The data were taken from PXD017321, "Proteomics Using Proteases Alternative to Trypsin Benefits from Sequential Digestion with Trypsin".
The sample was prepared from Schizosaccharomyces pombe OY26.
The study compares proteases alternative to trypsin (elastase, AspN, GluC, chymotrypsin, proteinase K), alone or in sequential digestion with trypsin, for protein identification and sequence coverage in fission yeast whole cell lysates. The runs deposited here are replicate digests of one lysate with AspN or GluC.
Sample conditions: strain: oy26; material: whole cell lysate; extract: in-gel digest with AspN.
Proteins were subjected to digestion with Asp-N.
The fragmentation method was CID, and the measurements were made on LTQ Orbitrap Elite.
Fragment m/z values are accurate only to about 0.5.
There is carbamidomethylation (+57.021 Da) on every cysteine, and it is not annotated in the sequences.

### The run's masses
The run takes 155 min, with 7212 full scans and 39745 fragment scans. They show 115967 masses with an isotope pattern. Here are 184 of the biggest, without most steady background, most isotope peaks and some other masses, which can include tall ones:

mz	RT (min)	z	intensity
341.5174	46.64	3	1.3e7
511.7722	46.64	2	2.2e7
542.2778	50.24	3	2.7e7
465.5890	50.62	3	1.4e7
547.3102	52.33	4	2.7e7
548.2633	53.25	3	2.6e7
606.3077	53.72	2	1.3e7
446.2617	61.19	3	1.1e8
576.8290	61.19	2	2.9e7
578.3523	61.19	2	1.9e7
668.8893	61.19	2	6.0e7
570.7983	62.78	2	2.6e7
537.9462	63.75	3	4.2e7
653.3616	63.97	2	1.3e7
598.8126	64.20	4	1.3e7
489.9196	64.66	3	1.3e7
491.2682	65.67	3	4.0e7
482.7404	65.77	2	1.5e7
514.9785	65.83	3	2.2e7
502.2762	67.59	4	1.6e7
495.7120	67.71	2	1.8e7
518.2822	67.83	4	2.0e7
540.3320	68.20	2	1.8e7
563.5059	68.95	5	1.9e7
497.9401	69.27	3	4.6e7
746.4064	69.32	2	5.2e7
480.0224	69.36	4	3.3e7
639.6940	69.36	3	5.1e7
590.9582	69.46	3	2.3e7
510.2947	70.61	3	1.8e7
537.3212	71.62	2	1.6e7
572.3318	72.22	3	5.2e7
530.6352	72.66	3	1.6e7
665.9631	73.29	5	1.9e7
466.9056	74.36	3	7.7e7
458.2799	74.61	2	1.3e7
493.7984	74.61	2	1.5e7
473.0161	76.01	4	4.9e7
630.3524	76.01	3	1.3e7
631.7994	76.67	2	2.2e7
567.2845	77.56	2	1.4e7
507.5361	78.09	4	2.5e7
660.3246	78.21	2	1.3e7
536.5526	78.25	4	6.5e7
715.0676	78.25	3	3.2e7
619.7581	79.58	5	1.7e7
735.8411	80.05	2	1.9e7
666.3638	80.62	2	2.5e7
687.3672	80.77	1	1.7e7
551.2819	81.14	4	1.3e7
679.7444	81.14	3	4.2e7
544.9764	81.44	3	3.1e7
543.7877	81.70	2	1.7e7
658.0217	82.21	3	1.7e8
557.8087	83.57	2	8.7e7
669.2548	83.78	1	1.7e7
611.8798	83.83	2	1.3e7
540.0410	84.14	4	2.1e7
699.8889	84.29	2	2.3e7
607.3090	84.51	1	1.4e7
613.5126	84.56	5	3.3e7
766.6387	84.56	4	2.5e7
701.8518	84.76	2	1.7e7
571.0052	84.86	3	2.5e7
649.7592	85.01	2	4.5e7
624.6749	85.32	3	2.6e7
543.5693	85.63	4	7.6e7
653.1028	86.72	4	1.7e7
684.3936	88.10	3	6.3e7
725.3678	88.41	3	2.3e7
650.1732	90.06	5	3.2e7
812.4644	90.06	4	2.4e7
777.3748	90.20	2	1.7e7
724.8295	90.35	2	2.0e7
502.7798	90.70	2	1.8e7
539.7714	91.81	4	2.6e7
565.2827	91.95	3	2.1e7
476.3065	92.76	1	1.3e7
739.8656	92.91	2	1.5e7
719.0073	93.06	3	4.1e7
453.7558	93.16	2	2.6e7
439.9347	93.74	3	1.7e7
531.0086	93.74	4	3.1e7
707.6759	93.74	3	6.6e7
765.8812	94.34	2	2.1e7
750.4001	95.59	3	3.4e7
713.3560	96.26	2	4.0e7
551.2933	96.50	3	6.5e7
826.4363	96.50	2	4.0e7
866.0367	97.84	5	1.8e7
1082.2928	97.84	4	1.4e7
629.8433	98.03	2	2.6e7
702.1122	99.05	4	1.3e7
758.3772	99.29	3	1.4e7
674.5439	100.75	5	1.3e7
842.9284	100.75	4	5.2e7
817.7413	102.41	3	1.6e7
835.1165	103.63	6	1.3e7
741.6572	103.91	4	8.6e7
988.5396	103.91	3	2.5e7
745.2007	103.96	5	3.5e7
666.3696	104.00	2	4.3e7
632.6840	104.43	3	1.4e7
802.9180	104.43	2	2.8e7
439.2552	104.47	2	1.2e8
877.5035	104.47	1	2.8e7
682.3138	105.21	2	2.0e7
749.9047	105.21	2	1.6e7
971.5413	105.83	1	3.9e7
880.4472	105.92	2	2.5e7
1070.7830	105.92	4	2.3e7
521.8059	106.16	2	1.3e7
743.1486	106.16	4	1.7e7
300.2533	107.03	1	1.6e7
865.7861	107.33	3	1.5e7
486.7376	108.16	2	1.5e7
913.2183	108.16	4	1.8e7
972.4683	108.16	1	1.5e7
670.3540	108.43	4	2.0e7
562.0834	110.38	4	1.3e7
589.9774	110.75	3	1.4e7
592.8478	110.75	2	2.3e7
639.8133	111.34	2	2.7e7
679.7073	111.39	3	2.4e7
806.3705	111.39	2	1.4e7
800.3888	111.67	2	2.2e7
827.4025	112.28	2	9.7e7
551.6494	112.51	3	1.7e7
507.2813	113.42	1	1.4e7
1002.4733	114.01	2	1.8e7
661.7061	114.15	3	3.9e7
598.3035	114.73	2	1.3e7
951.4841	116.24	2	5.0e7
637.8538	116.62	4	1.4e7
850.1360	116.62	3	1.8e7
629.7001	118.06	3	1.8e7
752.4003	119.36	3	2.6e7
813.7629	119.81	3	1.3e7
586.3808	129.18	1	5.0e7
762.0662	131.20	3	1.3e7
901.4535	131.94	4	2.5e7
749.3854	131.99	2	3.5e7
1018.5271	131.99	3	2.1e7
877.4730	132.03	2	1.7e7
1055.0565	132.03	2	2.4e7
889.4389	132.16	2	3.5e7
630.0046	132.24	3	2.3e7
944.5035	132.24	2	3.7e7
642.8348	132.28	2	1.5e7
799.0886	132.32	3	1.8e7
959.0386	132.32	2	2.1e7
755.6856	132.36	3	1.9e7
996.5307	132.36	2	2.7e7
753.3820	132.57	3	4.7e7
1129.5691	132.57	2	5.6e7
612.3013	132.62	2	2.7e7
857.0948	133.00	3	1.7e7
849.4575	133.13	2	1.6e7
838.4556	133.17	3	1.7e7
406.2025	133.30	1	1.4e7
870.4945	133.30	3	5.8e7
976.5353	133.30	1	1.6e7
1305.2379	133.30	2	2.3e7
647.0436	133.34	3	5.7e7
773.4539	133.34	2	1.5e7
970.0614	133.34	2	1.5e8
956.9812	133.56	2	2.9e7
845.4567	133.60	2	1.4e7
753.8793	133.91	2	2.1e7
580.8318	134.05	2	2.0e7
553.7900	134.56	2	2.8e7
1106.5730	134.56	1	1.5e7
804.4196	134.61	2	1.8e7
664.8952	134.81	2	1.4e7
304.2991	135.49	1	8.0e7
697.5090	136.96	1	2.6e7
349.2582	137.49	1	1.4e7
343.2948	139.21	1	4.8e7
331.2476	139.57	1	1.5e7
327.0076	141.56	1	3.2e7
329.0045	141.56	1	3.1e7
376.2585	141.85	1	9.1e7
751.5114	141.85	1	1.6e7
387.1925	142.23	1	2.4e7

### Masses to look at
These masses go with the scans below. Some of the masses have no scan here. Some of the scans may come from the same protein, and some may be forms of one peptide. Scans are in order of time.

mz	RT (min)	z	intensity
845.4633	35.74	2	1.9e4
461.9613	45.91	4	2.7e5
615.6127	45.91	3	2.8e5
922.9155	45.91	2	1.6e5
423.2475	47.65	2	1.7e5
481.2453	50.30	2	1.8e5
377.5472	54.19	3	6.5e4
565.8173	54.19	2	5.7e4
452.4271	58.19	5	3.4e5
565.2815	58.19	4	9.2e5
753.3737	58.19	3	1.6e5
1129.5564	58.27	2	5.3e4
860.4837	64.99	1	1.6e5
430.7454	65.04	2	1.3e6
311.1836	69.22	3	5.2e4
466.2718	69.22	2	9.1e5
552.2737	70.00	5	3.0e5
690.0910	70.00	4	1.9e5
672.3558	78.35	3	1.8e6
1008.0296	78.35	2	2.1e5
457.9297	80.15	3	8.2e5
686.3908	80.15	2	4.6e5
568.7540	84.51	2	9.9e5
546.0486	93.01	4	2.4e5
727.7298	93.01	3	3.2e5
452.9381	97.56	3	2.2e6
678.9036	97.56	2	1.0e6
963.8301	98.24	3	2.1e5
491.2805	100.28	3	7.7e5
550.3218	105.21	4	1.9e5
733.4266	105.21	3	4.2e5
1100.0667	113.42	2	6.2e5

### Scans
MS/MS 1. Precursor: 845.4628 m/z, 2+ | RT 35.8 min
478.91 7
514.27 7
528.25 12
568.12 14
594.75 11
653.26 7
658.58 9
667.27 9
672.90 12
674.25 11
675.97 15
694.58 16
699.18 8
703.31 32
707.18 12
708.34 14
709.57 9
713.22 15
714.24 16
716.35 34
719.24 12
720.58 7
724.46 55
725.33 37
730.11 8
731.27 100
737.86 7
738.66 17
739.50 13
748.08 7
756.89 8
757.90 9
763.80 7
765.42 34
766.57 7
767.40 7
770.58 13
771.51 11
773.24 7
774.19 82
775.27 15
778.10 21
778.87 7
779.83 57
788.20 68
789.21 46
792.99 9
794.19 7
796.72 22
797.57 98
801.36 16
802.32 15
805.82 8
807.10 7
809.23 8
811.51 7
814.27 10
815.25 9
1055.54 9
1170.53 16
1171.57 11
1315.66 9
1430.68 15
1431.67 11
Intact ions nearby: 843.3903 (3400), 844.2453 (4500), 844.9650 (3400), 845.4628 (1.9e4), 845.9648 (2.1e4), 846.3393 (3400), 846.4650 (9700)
Proposed sequence: unidentified

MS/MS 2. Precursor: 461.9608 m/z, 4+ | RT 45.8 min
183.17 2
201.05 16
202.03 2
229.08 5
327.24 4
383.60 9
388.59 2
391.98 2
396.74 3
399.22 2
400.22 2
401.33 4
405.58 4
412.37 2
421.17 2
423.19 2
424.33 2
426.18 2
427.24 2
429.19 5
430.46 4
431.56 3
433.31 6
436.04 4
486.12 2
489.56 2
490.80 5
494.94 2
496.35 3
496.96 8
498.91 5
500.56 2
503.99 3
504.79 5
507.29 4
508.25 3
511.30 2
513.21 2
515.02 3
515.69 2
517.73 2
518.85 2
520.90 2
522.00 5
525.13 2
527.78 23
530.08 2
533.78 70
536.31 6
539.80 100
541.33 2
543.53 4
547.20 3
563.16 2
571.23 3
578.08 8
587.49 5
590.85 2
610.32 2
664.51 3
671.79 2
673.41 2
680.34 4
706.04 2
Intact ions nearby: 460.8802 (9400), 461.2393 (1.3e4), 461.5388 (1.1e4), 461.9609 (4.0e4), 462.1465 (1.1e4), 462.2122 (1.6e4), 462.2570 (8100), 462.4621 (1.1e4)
Proposed sequence: DLEKGECTHQFVGHTS (prob. 0.99)
From: Small ribosomal subunit protein RACK1 (cpc2, Q10281)
Explained peaks:
a2 or y4^2+: 201.05
b2: 229.08
y4: 401.33
y14-H2O^3+: 533.78
y14^3+: 539.80
b5: 543.53

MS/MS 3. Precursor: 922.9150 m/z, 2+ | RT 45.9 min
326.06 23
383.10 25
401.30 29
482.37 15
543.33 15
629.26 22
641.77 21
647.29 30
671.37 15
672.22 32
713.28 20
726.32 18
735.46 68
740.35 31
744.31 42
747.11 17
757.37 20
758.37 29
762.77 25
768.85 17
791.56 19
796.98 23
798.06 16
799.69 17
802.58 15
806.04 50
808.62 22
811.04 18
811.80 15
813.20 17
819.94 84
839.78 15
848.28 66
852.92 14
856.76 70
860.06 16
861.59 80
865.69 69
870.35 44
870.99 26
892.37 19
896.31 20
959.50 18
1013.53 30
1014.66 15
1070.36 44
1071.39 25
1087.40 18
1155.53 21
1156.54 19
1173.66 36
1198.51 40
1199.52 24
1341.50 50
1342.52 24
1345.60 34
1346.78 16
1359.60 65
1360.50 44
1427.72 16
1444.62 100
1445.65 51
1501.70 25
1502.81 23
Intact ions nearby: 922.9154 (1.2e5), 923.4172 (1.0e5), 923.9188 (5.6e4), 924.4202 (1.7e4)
Proposed sequence: DLEKGECTHQFVGHTS (prob. 0.99)
From: Small ribosomal subunit protein RACK1 (cpc2, Q10281)
Explained peaks:
y3-H2O: 326.06
y4-H2O: 383.10
y4: 401.30
b5: 543.33
y6-H2O: 629.26
y6: 647.29
b6: 672.22
y13^2+: 744.31
y7-H2O: 757.37
y7-NH3: 758.37
b14^2+: 819.94
y15^2+: 865.69
b15^2+: 870.35
y9: 1013.53
y9 iso1: 1014.66
b9: 1070.36
b9 iso1: 1071.39
y10-H2O: 1155.53
y10-H2O iso1: 1156.54
y10: 1173.66
b10: 1198.51
b10 iso1: 1199.52
b11: 1345.60
b11 iso1: 1346.78
y12: 1359.60
y12 iso1: 1360.50
b12-NH3: 1427.72
b12: 1444.62
b12 iso1: 1445.65
b13: 1501.70
b13 iso1: 1502.81

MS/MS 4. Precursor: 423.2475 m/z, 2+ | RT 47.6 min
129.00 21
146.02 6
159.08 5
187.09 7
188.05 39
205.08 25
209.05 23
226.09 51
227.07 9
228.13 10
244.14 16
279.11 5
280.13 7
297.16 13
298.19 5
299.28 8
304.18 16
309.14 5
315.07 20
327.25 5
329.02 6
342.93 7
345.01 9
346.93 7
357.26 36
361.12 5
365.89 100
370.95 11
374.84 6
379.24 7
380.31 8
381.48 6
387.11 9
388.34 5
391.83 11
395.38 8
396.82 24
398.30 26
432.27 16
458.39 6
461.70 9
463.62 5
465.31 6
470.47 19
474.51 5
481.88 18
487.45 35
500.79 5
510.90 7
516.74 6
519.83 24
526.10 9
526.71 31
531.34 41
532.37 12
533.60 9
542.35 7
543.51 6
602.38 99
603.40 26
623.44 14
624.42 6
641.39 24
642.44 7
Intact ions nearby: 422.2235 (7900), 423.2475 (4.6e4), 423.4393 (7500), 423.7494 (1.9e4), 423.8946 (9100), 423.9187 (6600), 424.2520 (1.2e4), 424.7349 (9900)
Proposed sequence: DKAVKVW (prob. 0.99)
From: Small ribosomal subunit protein RACK1 (cpc2, Q10281)
Explained peaks:
imm(W): 159.08
y1-H2O: 187.09
y1: 205.08
b2-H2O: 226.09
b2: 244.14
b3-H2O: 297.16
y2: 304.18
b3: 315.07
y6^2+: 365.89
y3: 432.27
y4: 531.34
y4 iso1: 532.37
b5: 542.35
y5: 602.38
y5 iso1: 603.40
b6-H2O: 623.44
b6: 641.39
b6 iso1: 642.44

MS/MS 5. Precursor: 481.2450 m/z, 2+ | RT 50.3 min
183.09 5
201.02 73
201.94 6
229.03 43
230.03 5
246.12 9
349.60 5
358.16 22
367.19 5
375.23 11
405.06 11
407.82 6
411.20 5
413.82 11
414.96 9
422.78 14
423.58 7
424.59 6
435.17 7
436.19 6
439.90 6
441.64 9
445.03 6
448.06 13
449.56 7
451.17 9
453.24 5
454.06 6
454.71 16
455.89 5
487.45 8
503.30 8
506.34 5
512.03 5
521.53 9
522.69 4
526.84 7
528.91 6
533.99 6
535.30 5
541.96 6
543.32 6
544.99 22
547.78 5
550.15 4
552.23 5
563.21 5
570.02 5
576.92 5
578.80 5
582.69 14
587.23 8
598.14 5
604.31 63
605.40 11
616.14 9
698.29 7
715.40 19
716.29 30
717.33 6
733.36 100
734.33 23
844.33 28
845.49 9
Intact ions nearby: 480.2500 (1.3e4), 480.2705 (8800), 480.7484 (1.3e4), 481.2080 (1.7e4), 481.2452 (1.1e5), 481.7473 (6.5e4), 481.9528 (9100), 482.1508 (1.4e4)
Proposed sequence: DLETQEKV (prob. 0.99)
From: Small ribosomal subunit protein RACK1 (cpc2, Q10281)
Explained peaks:
a2: 201.02
b2: 229.03
y2: 246.12
b3: 358.16
y6^2+: 367.19
y3: 375.23
b7^2+: 422.78
y4: 503.30
b5: 587.23
y5: 604.31
y5 iso1: 605.40
b6-H2O: 698.29
y6-H2O: 715.40
b6: 716.29
b6 iso1: 717.33
y6: 733.36
y6 iso1: 734.33
b7: 844.33
b7 iso1: 845.49

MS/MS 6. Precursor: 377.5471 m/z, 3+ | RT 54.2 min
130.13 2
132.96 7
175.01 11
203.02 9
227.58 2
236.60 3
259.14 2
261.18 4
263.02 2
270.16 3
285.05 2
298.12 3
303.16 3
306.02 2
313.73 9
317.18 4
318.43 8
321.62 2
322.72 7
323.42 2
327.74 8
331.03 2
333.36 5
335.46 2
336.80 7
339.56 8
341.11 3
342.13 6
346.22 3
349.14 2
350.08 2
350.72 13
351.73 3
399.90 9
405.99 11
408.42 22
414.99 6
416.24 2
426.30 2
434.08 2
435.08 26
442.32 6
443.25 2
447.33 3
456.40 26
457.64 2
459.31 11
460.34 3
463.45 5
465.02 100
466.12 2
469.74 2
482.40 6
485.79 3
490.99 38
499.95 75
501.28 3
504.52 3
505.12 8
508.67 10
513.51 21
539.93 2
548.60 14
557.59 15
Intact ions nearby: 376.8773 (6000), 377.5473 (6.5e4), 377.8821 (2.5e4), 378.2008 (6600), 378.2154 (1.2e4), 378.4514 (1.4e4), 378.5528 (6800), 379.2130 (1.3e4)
Proposed sequence: DSIRSLRGLN (prob. 0.99)
From: RNA-binding post-transcriptional regulator cip2 (cip2, Q09868)
Explained peaks:
y1: 132.96
a2: 175.01
b2: 203.02
y3: 303.16
y9^3+: 339.56
y7^2+: 408.42
y4: 459.31
y4 iso1: 460.34
y8^2+: 465.02
b9-H2O^2+: 490.99
b9^2+: 499.95
y9^2+: 508.67

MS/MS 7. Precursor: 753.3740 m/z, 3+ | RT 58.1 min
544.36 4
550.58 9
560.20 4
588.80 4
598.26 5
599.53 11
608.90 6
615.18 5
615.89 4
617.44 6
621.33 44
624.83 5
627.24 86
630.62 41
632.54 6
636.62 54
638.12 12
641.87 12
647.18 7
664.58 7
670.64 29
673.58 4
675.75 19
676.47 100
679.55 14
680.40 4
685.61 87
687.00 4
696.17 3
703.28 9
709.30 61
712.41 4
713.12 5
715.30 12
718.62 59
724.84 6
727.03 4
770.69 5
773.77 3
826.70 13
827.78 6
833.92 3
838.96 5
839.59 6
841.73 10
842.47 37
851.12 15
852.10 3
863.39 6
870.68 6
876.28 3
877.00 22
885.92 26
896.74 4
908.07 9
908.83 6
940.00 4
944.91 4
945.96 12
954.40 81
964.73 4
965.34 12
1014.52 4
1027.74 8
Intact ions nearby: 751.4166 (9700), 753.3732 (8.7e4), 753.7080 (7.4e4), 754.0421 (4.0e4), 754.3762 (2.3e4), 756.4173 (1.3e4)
Proposed sequence: DDVNYGVAQRRLTGHSHFVS (prob. 0.99)
From: Small ribosomal subunit protein RACK1 (cpc2, Q10281)
Explained peaks:
b17^3+: 636.62
b11^2+: 638.12
b18^3+ or b12-H2O^2+: 685.61
y19^3+: 715.30
b19^3+: 718.62
y15^2+: 826.70
b15^2+: 841.73
b16^2+: 885.92
y16^2+: 908.07
b17^2+: 954.40
y17^2+: 965.34

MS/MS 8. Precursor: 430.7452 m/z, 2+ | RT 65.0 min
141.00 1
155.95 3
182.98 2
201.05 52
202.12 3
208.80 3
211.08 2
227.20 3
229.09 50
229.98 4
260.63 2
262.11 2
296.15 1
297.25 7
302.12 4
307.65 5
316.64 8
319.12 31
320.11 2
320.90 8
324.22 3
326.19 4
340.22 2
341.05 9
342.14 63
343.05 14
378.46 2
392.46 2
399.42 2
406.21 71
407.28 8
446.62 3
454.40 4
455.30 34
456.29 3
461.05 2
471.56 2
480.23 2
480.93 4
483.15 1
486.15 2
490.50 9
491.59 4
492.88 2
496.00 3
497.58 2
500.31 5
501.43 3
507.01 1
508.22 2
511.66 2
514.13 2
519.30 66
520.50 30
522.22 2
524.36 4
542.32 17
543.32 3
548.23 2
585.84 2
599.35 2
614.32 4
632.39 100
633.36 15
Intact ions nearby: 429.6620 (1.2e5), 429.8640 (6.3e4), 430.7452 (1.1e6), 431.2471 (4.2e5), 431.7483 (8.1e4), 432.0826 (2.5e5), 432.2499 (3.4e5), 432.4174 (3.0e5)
Proposed sequence: DILLSGSR (prob. 0.99)
From: Small ribosomal subunit protein RACK1 (cpc2, Q10281)
Explained peaks:
a2: 201.05
b2: 229.09
y3-NH3: 302.12
y6^2+: 316.64
y3: 319.12
b3-H2O: 324.22
b3: 342.14
y4: 406.21
y4 iso1: 407.28
b4: 455.30
b4 iso1: 456.29
y5: 519.30
y5 iso1: 520.50
b5-H2O: 524.36
b5: 542.32
b5 iso1: 543.32
y6-H2O: 614.32
y6: 632.39
y6 iso1: 633.36

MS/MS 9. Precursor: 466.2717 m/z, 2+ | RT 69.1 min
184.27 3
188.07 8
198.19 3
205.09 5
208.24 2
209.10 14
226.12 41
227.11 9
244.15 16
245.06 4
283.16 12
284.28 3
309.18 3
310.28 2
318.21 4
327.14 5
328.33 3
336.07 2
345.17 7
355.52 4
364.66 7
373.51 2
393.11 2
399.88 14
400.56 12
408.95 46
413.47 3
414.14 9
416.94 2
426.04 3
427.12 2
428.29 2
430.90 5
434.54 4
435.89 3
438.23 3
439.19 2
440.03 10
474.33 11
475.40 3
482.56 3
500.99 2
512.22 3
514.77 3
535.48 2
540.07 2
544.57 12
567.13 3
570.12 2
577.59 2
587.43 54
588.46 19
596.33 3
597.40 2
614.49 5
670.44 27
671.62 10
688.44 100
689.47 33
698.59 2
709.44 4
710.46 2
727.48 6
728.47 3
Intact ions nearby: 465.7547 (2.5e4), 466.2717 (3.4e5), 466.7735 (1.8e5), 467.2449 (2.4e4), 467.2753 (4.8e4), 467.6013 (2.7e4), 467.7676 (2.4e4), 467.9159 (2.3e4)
Proposed sequence: DKTIRLW (prob. 0.90); DKTLRLW (prob. 0.10)
From: Small ribosomal subunit protein RACK1 (cpc2, Q10281) (or a close relative)
Explained peaks, taking the likeliest candidate:
y1: 205.09
b2-H2O: 226.12
b2: 244.15
y2: 318.21
b3-H2O: 327.14
b3: 345.17
y6-H2O^2+: 399.88
y6^2+: 408.95
y3: 474.33
y3 iso1: 475.40
y4: 587.43
y4 iso1: 588.46
b5-H2O: 596.33
b5: 614.49
y5-H2O: 670.44
y5-H2O iso1: 671.62
y5: 688.44
y5 iso1: 689.47
b6-H2O: 709.44
b6: 727.48
b6 iso1: 728.47

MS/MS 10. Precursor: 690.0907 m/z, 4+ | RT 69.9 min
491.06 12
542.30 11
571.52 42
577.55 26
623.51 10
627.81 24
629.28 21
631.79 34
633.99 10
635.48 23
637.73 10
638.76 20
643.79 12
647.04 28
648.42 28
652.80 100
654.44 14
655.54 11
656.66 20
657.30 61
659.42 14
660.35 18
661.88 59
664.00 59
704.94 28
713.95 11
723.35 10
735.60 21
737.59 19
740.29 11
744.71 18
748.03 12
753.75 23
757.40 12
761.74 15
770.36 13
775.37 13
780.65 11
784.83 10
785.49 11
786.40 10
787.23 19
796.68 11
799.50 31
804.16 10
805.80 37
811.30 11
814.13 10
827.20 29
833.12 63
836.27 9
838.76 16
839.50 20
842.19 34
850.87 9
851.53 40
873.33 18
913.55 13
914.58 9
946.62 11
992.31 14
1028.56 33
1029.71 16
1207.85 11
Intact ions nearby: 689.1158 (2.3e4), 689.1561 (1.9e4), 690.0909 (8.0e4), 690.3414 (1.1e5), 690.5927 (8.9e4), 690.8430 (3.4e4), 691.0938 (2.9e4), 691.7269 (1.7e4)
Proposed sequence: DKTIRLWDLEKGECTHQFVGHTS (prob. 0.99)
From: Small ribosomal subunit protein RACK1 (cpc2, Q10281)
Explained peaks:
b9^2+: 571.52
y6-H2O: 629.28
b16^3+: 661.88
y7-H2O: 757.40
y7: 775.37
b20^3+: 805.80
b21^3+: 851.53
b7: 913.55
b7 iso1: 914.58
b16^2+: 992.31
b8: 1028.56
b8 iso1: 1029.71
b20^2+: 1207.85

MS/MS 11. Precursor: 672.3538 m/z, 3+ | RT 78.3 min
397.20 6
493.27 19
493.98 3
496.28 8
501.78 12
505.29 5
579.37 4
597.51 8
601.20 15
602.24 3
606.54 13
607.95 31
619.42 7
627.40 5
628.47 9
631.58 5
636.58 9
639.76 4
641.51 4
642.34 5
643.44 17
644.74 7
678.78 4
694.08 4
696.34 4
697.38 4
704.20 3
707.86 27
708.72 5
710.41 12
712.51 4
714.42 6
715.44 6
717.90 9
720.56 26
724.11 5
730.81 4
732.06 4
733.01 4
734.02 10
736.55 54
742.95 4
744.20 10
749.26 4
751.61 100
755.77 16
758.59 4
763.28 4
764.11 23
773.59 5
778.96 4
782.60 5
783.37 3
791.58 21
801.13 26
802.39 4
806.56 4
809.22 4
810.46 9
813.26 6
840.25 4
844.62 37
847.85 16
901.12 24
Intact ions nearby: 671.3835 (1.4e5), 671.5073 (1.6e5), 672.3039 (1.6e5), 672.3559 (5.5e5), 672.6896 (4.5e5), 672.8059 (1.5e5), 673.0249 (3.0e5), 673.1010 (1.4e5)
Proposed sequence: DVLSVSISPDNRQVVSGSR (prob. 0.99)
From: Small ribosomal subunit protein RACK1 (cpc2, Q10281)
Explained peaks:
b5-H2O: 496.28
y9^2+: 501.78
y5: 505.29
b6 or y17^3+: 601.20
y11^2+: 607.95
y13^2+: 707.86
y14^2+: 751.61
b14^2+: 755.77
y15^2+: 801.13
y16^2+: 844.62
y17^2+: 901.12

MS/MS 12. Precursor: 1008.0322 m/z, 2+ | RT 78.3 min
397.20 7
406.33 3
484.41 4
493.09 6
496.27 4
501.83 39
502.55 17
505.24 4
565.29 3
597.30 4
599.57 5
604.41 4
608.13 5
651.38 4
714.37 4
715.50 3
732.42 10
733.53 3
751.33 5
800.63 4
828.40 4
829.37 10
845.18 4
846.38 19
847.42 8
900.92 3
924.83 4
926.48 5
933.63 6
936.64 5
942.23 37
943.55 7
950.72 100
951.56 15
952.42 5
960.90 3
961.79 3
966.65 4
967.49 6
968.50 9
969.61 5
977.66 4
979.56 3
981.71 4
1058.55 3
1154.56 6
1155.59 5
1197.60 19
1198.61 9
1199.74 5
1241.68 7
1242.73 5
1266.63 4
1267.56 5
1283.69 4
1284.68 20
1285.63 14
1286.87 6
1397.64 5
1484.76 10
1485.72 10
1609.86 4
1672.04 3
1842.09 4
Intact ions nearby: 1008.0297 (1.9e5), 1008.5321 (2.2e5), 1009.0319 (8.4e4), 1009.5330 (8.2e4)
Proposed sequence: DVLSVSISPDNRQVVSGSR (prob. 0.99)
From: Small ribosomal subunit protein RACK1 (cpc2, Q10281)
Explained peaks:
b4-H2O: 397.20
y4: 406.33
b5-H2O: 496.27
y9^2+: 501.83
y5: 505.24
y6: 604.41
y12^2+: 651.38
y7: 732.42
y7 iso1: 733.53
y18^2+: 950.72
y11-NH3: 1197.60
y11-NH3 iso1: 1198.61
b12-NH3: 1266.63
y12-NH3: 1284.68
y12-NH3 iso1: 1285.63
y13-NH3: 1397.64
y14-NH3: 1484.76
y14-NH3 iso1: 1485.72
b15: 1609.86

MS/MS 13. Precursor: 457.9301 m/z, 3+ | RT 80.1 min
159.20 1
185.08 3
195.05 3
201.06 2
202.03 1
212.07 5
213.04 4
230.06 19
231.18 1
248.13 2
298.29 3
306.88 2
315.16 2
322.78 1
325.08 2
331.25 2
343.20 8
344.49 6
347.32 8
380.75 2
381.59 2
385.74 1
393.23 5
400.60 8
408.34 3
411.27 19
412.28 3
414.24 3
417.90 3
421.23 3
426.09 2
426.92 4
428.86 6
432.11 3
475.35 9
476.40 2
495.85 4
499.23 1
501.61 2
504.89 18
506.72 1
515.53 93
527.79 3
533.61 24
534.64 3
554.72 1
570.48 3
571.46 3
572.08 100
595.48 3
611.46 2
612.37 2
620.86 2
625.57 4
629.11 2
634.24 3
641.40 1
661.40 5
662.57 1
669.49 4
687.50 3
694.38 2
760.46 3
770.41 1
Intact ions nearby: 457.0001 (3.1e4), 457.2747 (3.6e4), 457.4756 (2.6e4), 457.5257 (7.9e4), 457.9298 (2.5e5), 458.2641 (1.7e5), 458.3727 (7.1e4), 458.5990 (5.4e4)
Proposed sequence: DNLIRVWQVTK (prob. 0.99)
From: Small ribosomal subunit protein RACK1 (cpc2, Q10281)
Explained peaks:
b2-H2O: 212.07
b2: 230.06
y2: 248.13
a3: 315.16
y5^2+: 331.25
b3: 343.20
y6^2+: 380.75
y4: 475.35
y4 iso1: 476.40
y8^2+: 515.53
y9^2+: 572.08
y10^2+: 629.11
y5: 661.40
y5 iso1: 662.57
y6: 760.46

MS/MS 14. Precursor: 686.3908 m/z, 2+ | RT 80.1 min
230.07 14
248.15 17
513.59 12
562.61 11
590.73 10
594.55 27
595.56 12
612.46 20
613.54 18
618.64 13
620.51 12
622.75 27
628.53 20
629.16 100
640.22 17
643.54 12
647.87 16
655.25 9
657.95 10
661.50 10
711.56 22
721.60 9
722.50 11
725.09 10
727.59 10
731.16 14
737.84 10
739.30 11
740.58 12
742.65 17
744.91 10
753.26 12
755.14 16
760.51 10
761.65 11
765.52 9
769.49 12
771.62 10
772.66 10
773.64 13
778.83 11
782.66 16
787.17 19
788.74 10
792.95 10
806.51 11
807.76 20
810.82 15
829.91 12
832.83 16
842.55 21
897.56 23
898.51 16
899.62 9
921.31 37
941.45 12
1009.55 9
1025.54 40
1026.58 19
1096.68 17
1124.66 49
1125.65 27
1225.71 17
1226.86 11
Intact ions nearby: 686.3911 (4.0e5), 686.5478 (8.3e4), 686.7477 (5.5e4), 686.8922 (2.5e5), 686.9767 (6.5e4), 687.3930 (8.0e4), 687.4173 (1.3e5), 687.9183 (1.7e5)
Same neutral mass as scan 13, in a different charge state and at about the same time. Recurring here: that scan's b2, y2, y5, y6 and y10^2+.
Proposed sequence: DNLIRVWQVTK (prob. 0.99)
From: Small ribosomal subunit protein RACK1 (cpc2, Q10281)
Explained peaks:
b2: 230.07
y2: 248.15
b5: 612.46
y10^2+: 629.16
y5: 661.50
b6: 711.56
y6: 760.51
b7: 897.56
b7 iso1: 898.51
b8: 1025.54
b8 iso1: 1026.58
a9: 1096.68
b9: 1124.66
b9 iso1: 1125.65
b10: 1225.71
b10 iso1: 1226.86

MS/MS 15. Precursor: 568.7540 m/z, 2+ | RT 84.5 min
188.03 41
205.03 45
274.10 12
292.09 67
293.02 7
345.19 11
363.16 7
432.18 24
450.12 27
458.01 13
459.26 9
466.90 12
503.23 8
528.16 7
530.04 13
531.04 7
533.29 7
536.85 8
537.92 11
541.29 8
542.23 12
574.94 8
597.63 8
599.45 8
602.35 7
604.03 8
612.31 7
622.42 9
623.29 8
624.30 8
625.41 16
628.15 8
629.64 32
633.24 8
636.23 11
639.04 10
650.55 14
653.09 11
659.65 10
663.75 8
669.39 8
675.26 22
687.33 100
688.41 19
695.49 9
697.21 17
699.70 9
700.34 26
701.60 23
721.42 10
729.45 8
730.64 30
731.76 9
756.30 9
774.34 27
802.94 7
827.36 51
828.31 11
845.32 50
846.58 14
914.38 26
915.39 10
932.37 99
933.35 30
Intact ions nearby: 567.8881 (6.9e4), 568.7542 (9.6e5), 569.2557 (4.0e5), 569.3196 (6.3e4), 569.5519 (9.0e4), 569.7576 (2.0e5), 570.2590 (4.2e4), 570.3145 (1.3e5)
Proposed sequence: DSHYALSASW (prob. 0.99)
From: Small ribosomal subunit protein RACK1 (cpc2, Q10281)
Explained peaks:
y1-NH3: 188.03
y1: 205.03
y2-H2O: 274.10
y2: 292.09
y3: 363.16
y4-H2O: 432.18
y4: 450.12
b4: 503.23
b6: 687.33
b6 iso1: 688.41
b7-H2O: 756.30
b7: 774.34
b8-H2O: 827.36
b8-H2O iso1: 828.31
b8: 845.32
b9-H2O: 914.38
b9-H2O iso1: 915.39
b9: 932.37
b9 iso1: 933.35

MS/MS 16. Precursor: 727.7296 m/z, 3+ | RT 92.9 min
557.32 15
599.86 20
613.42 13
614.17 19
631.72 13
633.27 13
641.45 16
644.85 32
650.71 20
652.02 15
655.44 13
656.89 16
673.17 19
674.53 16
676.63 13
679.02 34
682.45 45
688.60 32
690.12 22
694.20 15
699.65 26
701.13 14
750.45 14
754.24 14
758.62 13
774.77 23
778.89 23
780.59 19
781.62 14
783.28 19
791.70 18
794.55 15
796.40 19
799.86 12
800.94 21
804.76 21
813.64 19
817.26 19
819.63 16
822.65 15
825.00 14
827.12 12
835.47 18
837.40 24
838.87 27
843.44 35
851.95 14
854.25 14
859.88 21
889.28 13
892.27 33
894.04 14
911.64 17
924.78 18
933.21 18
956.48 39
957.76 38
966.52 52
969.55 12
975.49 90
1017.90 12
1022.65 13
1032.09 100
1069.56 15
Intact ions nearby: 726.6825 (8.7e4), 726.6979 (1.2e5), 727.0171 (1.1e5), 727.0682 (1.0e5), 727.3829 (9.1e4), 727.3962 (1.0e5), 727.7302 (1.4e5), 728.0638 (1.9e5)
Proposed sequence: DKTIKIWNIIGNCKYTIT (prob. 0.99)
From: Small ribosomal subunit protein RACK1 (cpc2, Q10281)
Explained peaks:
b13^2+: 778.89
b14^2+: 843.44
b15^2+: 924.78
y8: 956.48
y16^2+: 969.55
b16^2+: 975.49
y9: 1069.56

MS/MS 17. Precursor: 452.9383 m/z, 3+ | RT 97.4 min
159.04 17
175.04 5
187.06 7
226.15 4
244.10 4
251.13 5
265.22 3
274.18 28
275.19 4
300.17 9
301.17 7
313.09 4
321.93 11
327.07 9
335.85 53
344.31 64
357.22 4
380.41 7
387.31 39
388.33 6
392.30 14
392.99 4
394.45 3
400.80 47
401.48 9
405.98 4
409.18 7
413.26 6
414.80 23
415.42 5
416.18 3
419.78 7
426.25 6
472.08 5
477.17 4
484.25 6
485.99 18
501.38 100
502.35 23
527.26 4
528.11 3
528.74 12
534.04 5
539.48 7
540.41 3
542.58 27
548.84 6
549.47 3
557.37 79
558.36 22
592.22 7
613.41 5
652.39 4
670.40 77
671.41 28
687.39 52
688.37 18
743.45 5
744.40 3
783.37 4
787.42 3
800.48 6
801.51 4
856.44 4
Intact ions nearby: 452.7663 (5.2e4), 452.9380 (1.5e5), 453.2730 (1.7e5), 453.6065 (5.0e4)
Proposed sequence: DKSIILWNLVR (prob. 0.99)
From: Small ribosomal subunit protein RACK1 (cpc2, Q10281)
Explained peaks:
imm(W): 159.04
y1: 175.04
b2-H2O: 226.15
b2: 244.10
y2: 274.18
b6^2+: 335.85
y5^2+: 344.31
y3: 387.31
y3 iso1: 388.33
y6^2+: 400.80
y10^3+: 414.80
b4-H2O: 426.25
y4-NH3: 484.25
b8^2+: 485.99
y4: 501.38
y4 iso1: 502.35
b9^2+: 542.58
b5 or y9^2+: 557.37
b6-H2O: 652.39
b6: 670.40
b6 iso1: 671.41
y5: 687.39
y5 iso1: 688.37
y6: 800.48
y6 iso1: 801.51
b7: 856.44

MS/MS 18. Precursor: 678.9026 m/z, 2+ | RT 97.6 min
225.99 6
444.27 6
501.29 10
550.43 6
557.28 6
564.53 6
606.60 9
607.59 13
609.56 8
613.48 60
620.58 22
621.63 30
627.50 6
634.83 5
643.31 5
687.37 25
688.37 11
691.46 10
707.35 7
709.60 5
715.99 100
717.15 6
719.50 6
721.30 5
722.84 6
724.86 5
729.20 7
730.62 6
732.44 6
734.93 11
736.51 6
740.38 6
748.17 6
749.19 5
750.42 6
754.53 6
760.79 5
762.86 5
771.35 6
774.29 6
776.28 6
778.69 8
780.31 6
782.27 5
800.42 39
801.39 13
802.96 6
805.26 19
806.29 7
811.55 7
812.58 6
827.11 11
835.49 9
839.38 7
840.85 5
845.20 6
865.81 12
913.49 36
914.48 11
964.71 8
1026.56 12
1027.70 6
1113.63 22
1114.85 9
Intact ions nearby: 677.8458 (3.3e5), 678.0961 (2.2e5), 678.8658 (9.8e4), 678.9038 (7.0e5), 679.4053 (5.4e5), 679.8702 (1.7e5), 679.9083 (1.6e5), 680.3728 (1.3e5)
The same neutral mass as scan 17, in a different charge state and at about the same time. Shared peaks include that scan's y4, y5 and y6.
Proposed sequence: DKSIILWNLVR (prob. 0.99)
From: Small ribosomal subunit protein RACK1 (cpc2, Q10281)
Explained peaks:
b2-H2O: 225.99
b4: 444.27
y4: 501.29
b5: 557.28
y10^2+: 621.63
y5: 687.37
y5 iso1: 688.37
y6: 800.42
y6 iso1: 801.39
b7-NH3: 839.38
y7: 913.49
y7 iso1: 914.48
y8: 1026.56
y8 iso1: 1027.70
y9: 1113.63

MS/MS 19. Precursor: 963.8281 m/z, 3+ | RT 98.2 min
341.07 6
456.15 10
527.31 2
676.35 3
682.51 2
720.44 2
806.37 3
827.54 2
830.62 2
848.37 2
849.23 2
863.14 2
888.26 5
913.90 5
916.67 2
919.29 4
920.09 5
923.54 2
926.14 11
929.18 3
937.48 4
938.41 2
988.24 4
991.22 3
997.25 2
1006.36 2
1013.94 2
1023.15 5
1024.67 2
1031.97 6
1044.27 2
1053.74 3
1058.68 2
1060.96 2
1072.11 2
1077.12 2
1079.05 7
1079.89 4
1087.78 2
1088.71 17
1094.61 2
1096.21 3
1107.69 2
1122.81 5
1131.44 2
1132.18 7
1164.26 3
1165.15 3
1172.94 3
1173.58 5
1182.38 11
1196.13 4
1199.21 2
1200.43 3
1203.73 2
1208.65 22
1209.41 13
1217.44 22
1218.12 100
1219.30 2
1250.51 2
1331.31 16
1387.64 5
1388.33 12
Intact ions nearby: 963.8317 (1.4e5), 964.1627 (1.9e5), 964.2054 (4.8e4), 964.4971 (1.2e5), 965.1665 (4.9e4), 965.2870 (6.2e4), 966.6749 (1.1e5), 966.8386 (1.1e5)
Proposed sequence: PEQLVLRATLEGHSGWVTSLSTAPENP (prob. 0.90)
From: Small ribosomal subunit protein RACK1 (cpc2, Q10281)
Explained peaks:
y4: 456.15
y5: 527.31
b17^2+: 937.48
b18^2+: 988.24
b22^2+: 1182.38
b23-H2O^2+: 1208.65
b23^2+: 1218.12

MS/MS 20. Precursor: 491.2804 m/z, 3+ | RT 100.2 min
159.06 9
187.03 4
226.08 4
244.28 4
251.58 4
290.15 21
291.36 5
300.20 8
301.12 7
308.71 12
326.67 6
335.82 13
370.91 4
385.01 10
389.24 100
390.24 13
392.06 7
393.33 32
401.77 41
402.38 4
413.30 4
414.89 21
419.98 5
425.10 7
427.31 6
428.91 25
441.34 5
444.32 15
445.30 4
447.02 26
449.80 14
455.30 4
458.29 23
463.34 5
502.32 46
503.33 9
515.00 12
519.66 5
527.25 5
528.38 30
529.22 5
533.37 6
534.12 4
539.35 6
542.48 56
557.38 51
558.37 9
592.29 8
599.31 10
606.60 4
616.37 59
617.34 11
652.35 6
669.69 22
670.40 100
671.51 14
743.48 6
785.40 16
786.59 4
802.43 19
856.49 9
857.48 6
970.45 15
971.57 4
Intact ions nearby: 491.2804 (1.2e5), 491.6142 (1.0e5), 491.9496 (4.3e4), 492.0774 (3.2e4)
Compared with scan 17, the neutral mass is about 115.03 Da heavier. Recurring here: that scan's b2, b6, b6^2+, b7 and b9^2+. Moved by the same mass: that scan's y1 to 290.15 (y2 here), y2 to 389.24 (y3 here), y3 to 502.32 (y4 here), y4 to 616.37 (y5 here), y5 to 802.43 (y6 here).
Proposed sequence: DKSIILWNLVRD (prob. 0.99)
From: Small ribosomal subunit protein RACK1 (cpc2, Q10281)
Explained peaks:
imm(W): 159.06
b2-H2O: 226.08
b2: 244.28
y2: 290.15
y5^2+: 308.71
b6^2+: 335.82
y3: 389.24
y3 iso1: 390.24
y6^2+: 401.77
b4-NH3: 427.31
b7^2+: 428.91
b4: 444.32
b4 iso1: 445.30
b11^3+ or y11-H2O^3+: 447.02
y7^2+: 458.29
y4: 502.32
y4 iso1: 503.33
y8^2+: 515.00
b9-H2O^2+: 533.37
b5-H2O: 539.35
b9^2+: 542.48
b5: 557.38
b5 iso1: 558.37
y5-NH3: 599.31
y5: 616.37
y5 iso1: 617.34
b6: 670.40
b6 iso1: 671.51
y6-NH3: 785.40
y6-NH3 iso1: 786.59
y6: 802.43
b7: 856.49
b7 iso1: 857.48
b8: 970.45
b8 iso1: 971.57

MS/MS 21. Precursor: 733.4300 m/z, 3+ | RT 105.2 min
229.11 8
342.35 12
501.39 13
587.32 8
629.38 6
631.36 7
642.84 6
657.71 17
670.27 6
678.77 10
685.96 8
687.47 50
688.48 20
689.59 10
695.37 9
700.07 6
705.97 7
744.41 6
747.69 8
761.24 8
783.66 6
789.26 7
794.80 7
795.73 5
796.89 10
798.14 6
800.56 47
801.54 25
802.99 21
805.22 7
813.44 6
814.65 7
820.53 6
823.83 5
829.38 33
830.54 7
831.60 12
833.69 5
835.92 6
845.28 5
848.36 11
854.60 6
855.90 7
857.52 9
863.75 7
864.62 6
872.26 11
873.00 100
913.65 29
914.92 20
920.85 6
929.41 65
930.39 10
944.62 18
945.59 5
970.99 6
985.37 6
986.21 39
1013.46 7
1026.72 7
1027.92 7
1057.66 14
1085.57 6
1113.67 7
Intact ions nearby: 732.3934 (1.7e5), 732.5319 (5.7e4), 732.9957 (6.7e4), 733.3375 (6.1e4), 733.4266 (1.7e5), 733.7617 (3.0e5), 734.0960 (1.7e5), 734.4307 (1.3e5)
Relative to scan 17, the neutral mass is about 841.48 Da heavier. Shared peaks include that scan's y4, y5 and y6. Shifted by that mass, divided by the ion's charge: that scan's b2 to 1085.57 (b10 here), y10^3+ to 695.37 (y18^3+ here).
Proposed sequence: DILLSGSRDKSIILWNLVR (prob. 0.99)
From: Small ribosomal subunit protein RACK1 (cpc2, Q10281)
Explained peaks:
b2: 229.11
b3: 342.35
y4: 501.39
y17^3+: 657.71
y11^2+: 678.77
y5: 687.47
y5 iso1: 688.48
y18^3+: 695.37
b13^2+: 700.07
y6: 800.56
y6 iso1: 801.54
y14^2+: 829.38
y7: 913.65
y16^2+: 929.41
y8: 1026.72
b10: 1085.57
y9: 1113.67

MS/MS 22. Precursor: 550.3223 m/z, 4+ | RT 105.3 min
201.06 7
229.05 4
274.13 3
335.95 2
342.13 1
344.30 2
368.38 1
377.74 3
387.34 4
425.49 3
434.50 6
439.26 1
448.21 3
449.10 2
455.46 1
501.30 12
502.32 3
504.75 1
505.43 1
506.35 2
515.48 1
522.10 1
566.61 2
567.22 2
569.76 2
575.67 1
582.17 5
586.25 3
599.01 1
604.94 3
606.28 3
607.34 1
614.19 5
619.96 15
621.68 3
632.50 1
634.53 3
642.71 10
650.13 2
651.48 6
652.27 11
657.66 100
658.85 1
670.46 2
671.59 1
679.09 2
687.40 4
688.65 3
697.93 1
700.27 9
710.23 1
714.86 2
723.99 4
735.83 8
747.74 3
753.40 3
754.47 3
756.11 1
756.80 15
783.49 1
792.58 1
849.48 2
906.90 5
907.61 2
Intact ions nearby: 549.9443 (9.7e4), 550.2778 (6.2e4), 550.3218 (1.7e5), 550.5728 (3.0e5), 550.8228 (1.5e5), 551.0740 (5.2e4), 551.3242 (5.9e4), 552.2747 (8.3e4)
Same neutral mass as scan 21, in a different charge state and at about the same time. The peaks in common include scan 21's b2, b13^2+, y4, y5 and y17^3+.
Proposed sequence: DILLSGSRDKSIILWNLVR (prob. 0.99)
From: Small ribosomal subunit protein RACK1 (cpc2, Q10281)
Explained peaks:
a2: 201.06
b2: 229.05
y2: 274.13
y3: 387.34
y4: 501.30
y4 iso1: 502.32
y16^3+: 619.96
y10^2+: 621.68
b17^3+: 642.71
y17^3+: 657.66
y5: 687.40
b13^2+: 700.27
b14^2+ or y12^2+: 756.80

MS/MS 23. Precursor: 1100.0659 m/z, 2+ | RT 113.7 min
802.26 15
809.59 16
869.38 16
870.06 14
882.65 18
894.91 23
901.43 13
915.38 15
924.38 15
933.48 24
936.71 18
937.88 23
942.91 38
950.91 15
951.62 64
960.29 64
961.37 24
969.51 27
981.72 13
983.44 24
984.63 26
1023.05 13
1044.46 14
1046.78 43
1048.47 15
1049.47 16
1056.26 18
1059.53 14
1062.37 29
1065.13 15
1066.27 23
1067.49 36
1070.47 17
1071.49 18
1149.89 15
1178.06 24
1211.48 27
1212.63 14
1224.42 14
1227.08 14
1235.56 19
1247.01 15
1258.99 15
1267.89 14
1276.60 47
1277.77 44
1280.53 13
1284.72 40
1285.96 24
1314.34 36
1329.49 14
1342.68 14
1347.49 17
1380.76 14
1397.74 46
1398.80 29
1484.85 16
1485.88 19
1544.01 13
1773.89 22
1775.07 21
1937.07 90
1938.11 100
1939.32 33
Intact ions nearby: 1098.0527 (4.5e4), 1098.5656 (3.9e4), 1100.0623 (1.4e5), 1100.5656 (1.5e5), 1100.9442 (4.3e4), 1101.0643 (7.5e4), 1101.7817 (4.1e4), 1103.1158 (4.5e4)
Proposed sequence: DVLKNSGPATTSLLSSTTYPF (prob. 0.90)
From: RNA-binding post-transcriptional regulator cip2 (cip2, Q09868)
Explained peaks:
y7: 802.26
b9: 882.65
y8: 915.38
y18^2+: 936.71
b10: 983.44
b13: 1284.72
b14-NH3: 1380.76
b14: 1397.74
b14 iso1: 1398.80
b15: 1484.85
y14: 1485.88
b18: 1773.89
b18 iso1: 1775.07
b19: 1937.07
b19 iso1: 1938.11

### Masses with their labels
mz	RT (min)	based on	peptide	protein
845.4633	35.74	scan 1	no label	-
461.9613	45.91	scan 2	DLEKGECTHQFVGHTS	cpc2
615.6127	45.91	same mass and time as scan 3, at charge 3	DLEKGECTHQFVGHTS	cpc2
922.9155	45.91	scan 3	DLEKGECTHQFVGHTS	cpc2
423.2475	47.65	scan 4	DKAVKVW	cpc2
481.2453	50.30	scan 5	DLETQEKV	cpc2
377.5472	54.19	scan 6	DSIRSLRGLN	cip2
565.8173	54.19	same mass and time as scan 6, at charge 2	DSIRSLRGLN	cip2
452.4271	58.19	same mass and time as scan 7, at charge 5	DDVNYGVAQRRLTGHSHFVS	cpc2
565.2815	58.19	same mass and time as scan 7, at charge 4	DDVNYGVAQRRLTGHSHFVS	cpc2
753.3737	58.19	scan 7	DDVNYGVAQRRLTGHSHFVS	cpc2
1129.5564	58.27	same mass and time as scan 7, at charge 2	DDVNYGVAQRRLTGHSHFVS	cpc2
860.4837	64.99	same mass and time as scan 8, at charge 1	DILLSGSR	cpc2
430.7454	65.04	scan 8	DILLSGSR	cpc2
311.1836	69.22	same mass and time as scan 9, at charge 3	DKTIRLW	cpc2 (or a close relative)
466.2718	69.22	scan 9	DKTIRLW	cpc2 (or a close relative)
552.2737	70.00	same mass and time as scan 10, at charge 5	DKTIRLWDLEKGECTHQFVGHTS	cpc2
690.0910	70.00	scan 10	DKTIRLWDLEKGECTHQFVGHTS	cpc2
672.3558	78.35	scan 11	DVLSVSISPDNRQVVSGSR	cpc2
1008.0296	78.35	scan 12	DVLSVSISPDNRQVVSGSR	cpc2
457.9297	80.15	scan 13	DNLIRVWQVTK	cpc2
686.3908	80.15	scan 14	DNLIRVWQVTK	cpc2
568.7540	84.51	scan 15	DSHYALSASW	cpc2
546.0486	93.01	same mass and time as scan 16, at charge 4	DKTIKIWNIIGNCKYTIT	cpc2
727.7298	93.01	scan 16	DKTIKIWNIIGNCKYTIT	cpc2
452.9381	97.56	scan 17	DKSIILWNLVR	cpc2
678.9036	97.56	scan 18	DKSIILWNLVR	cpc2
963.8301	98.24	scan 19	PEQLVLRATLEGHSGWVTSLSTAPENP	cpc2
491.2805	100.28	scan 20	DKSIILWNLVRD	cpc2
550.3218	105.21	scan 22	DILLSGSRDKSIILWNLVR	cpc2
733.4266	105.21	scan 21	DILLSGSRDKSIILWNLVR	cpc2
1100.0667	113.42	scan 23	DVLKNSGPATTSLLSSTTYPF	cip2

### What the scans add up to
- Scans 2, 3, 4, 5, 7, 8, 9, 10, 11, 12, 13, 14, 15, 16, 17, 18, 19, 20, 21 and 22: 15 peptides of Small ribosomal subunit protein RACK1 (cpc2, Q10281). These scans cover residues 2-67, 74-143, 171-177, 260-267 and 304-314 of its 314 residues. 1 of the peptides could also come from a close relative.
- Scans 6 and 23: 2 peptides of RNA-binding post-transcriptional regulator cip2 (cip2, Q09868). These scans cover residues 166-186 and 497-506 of its 576 residues.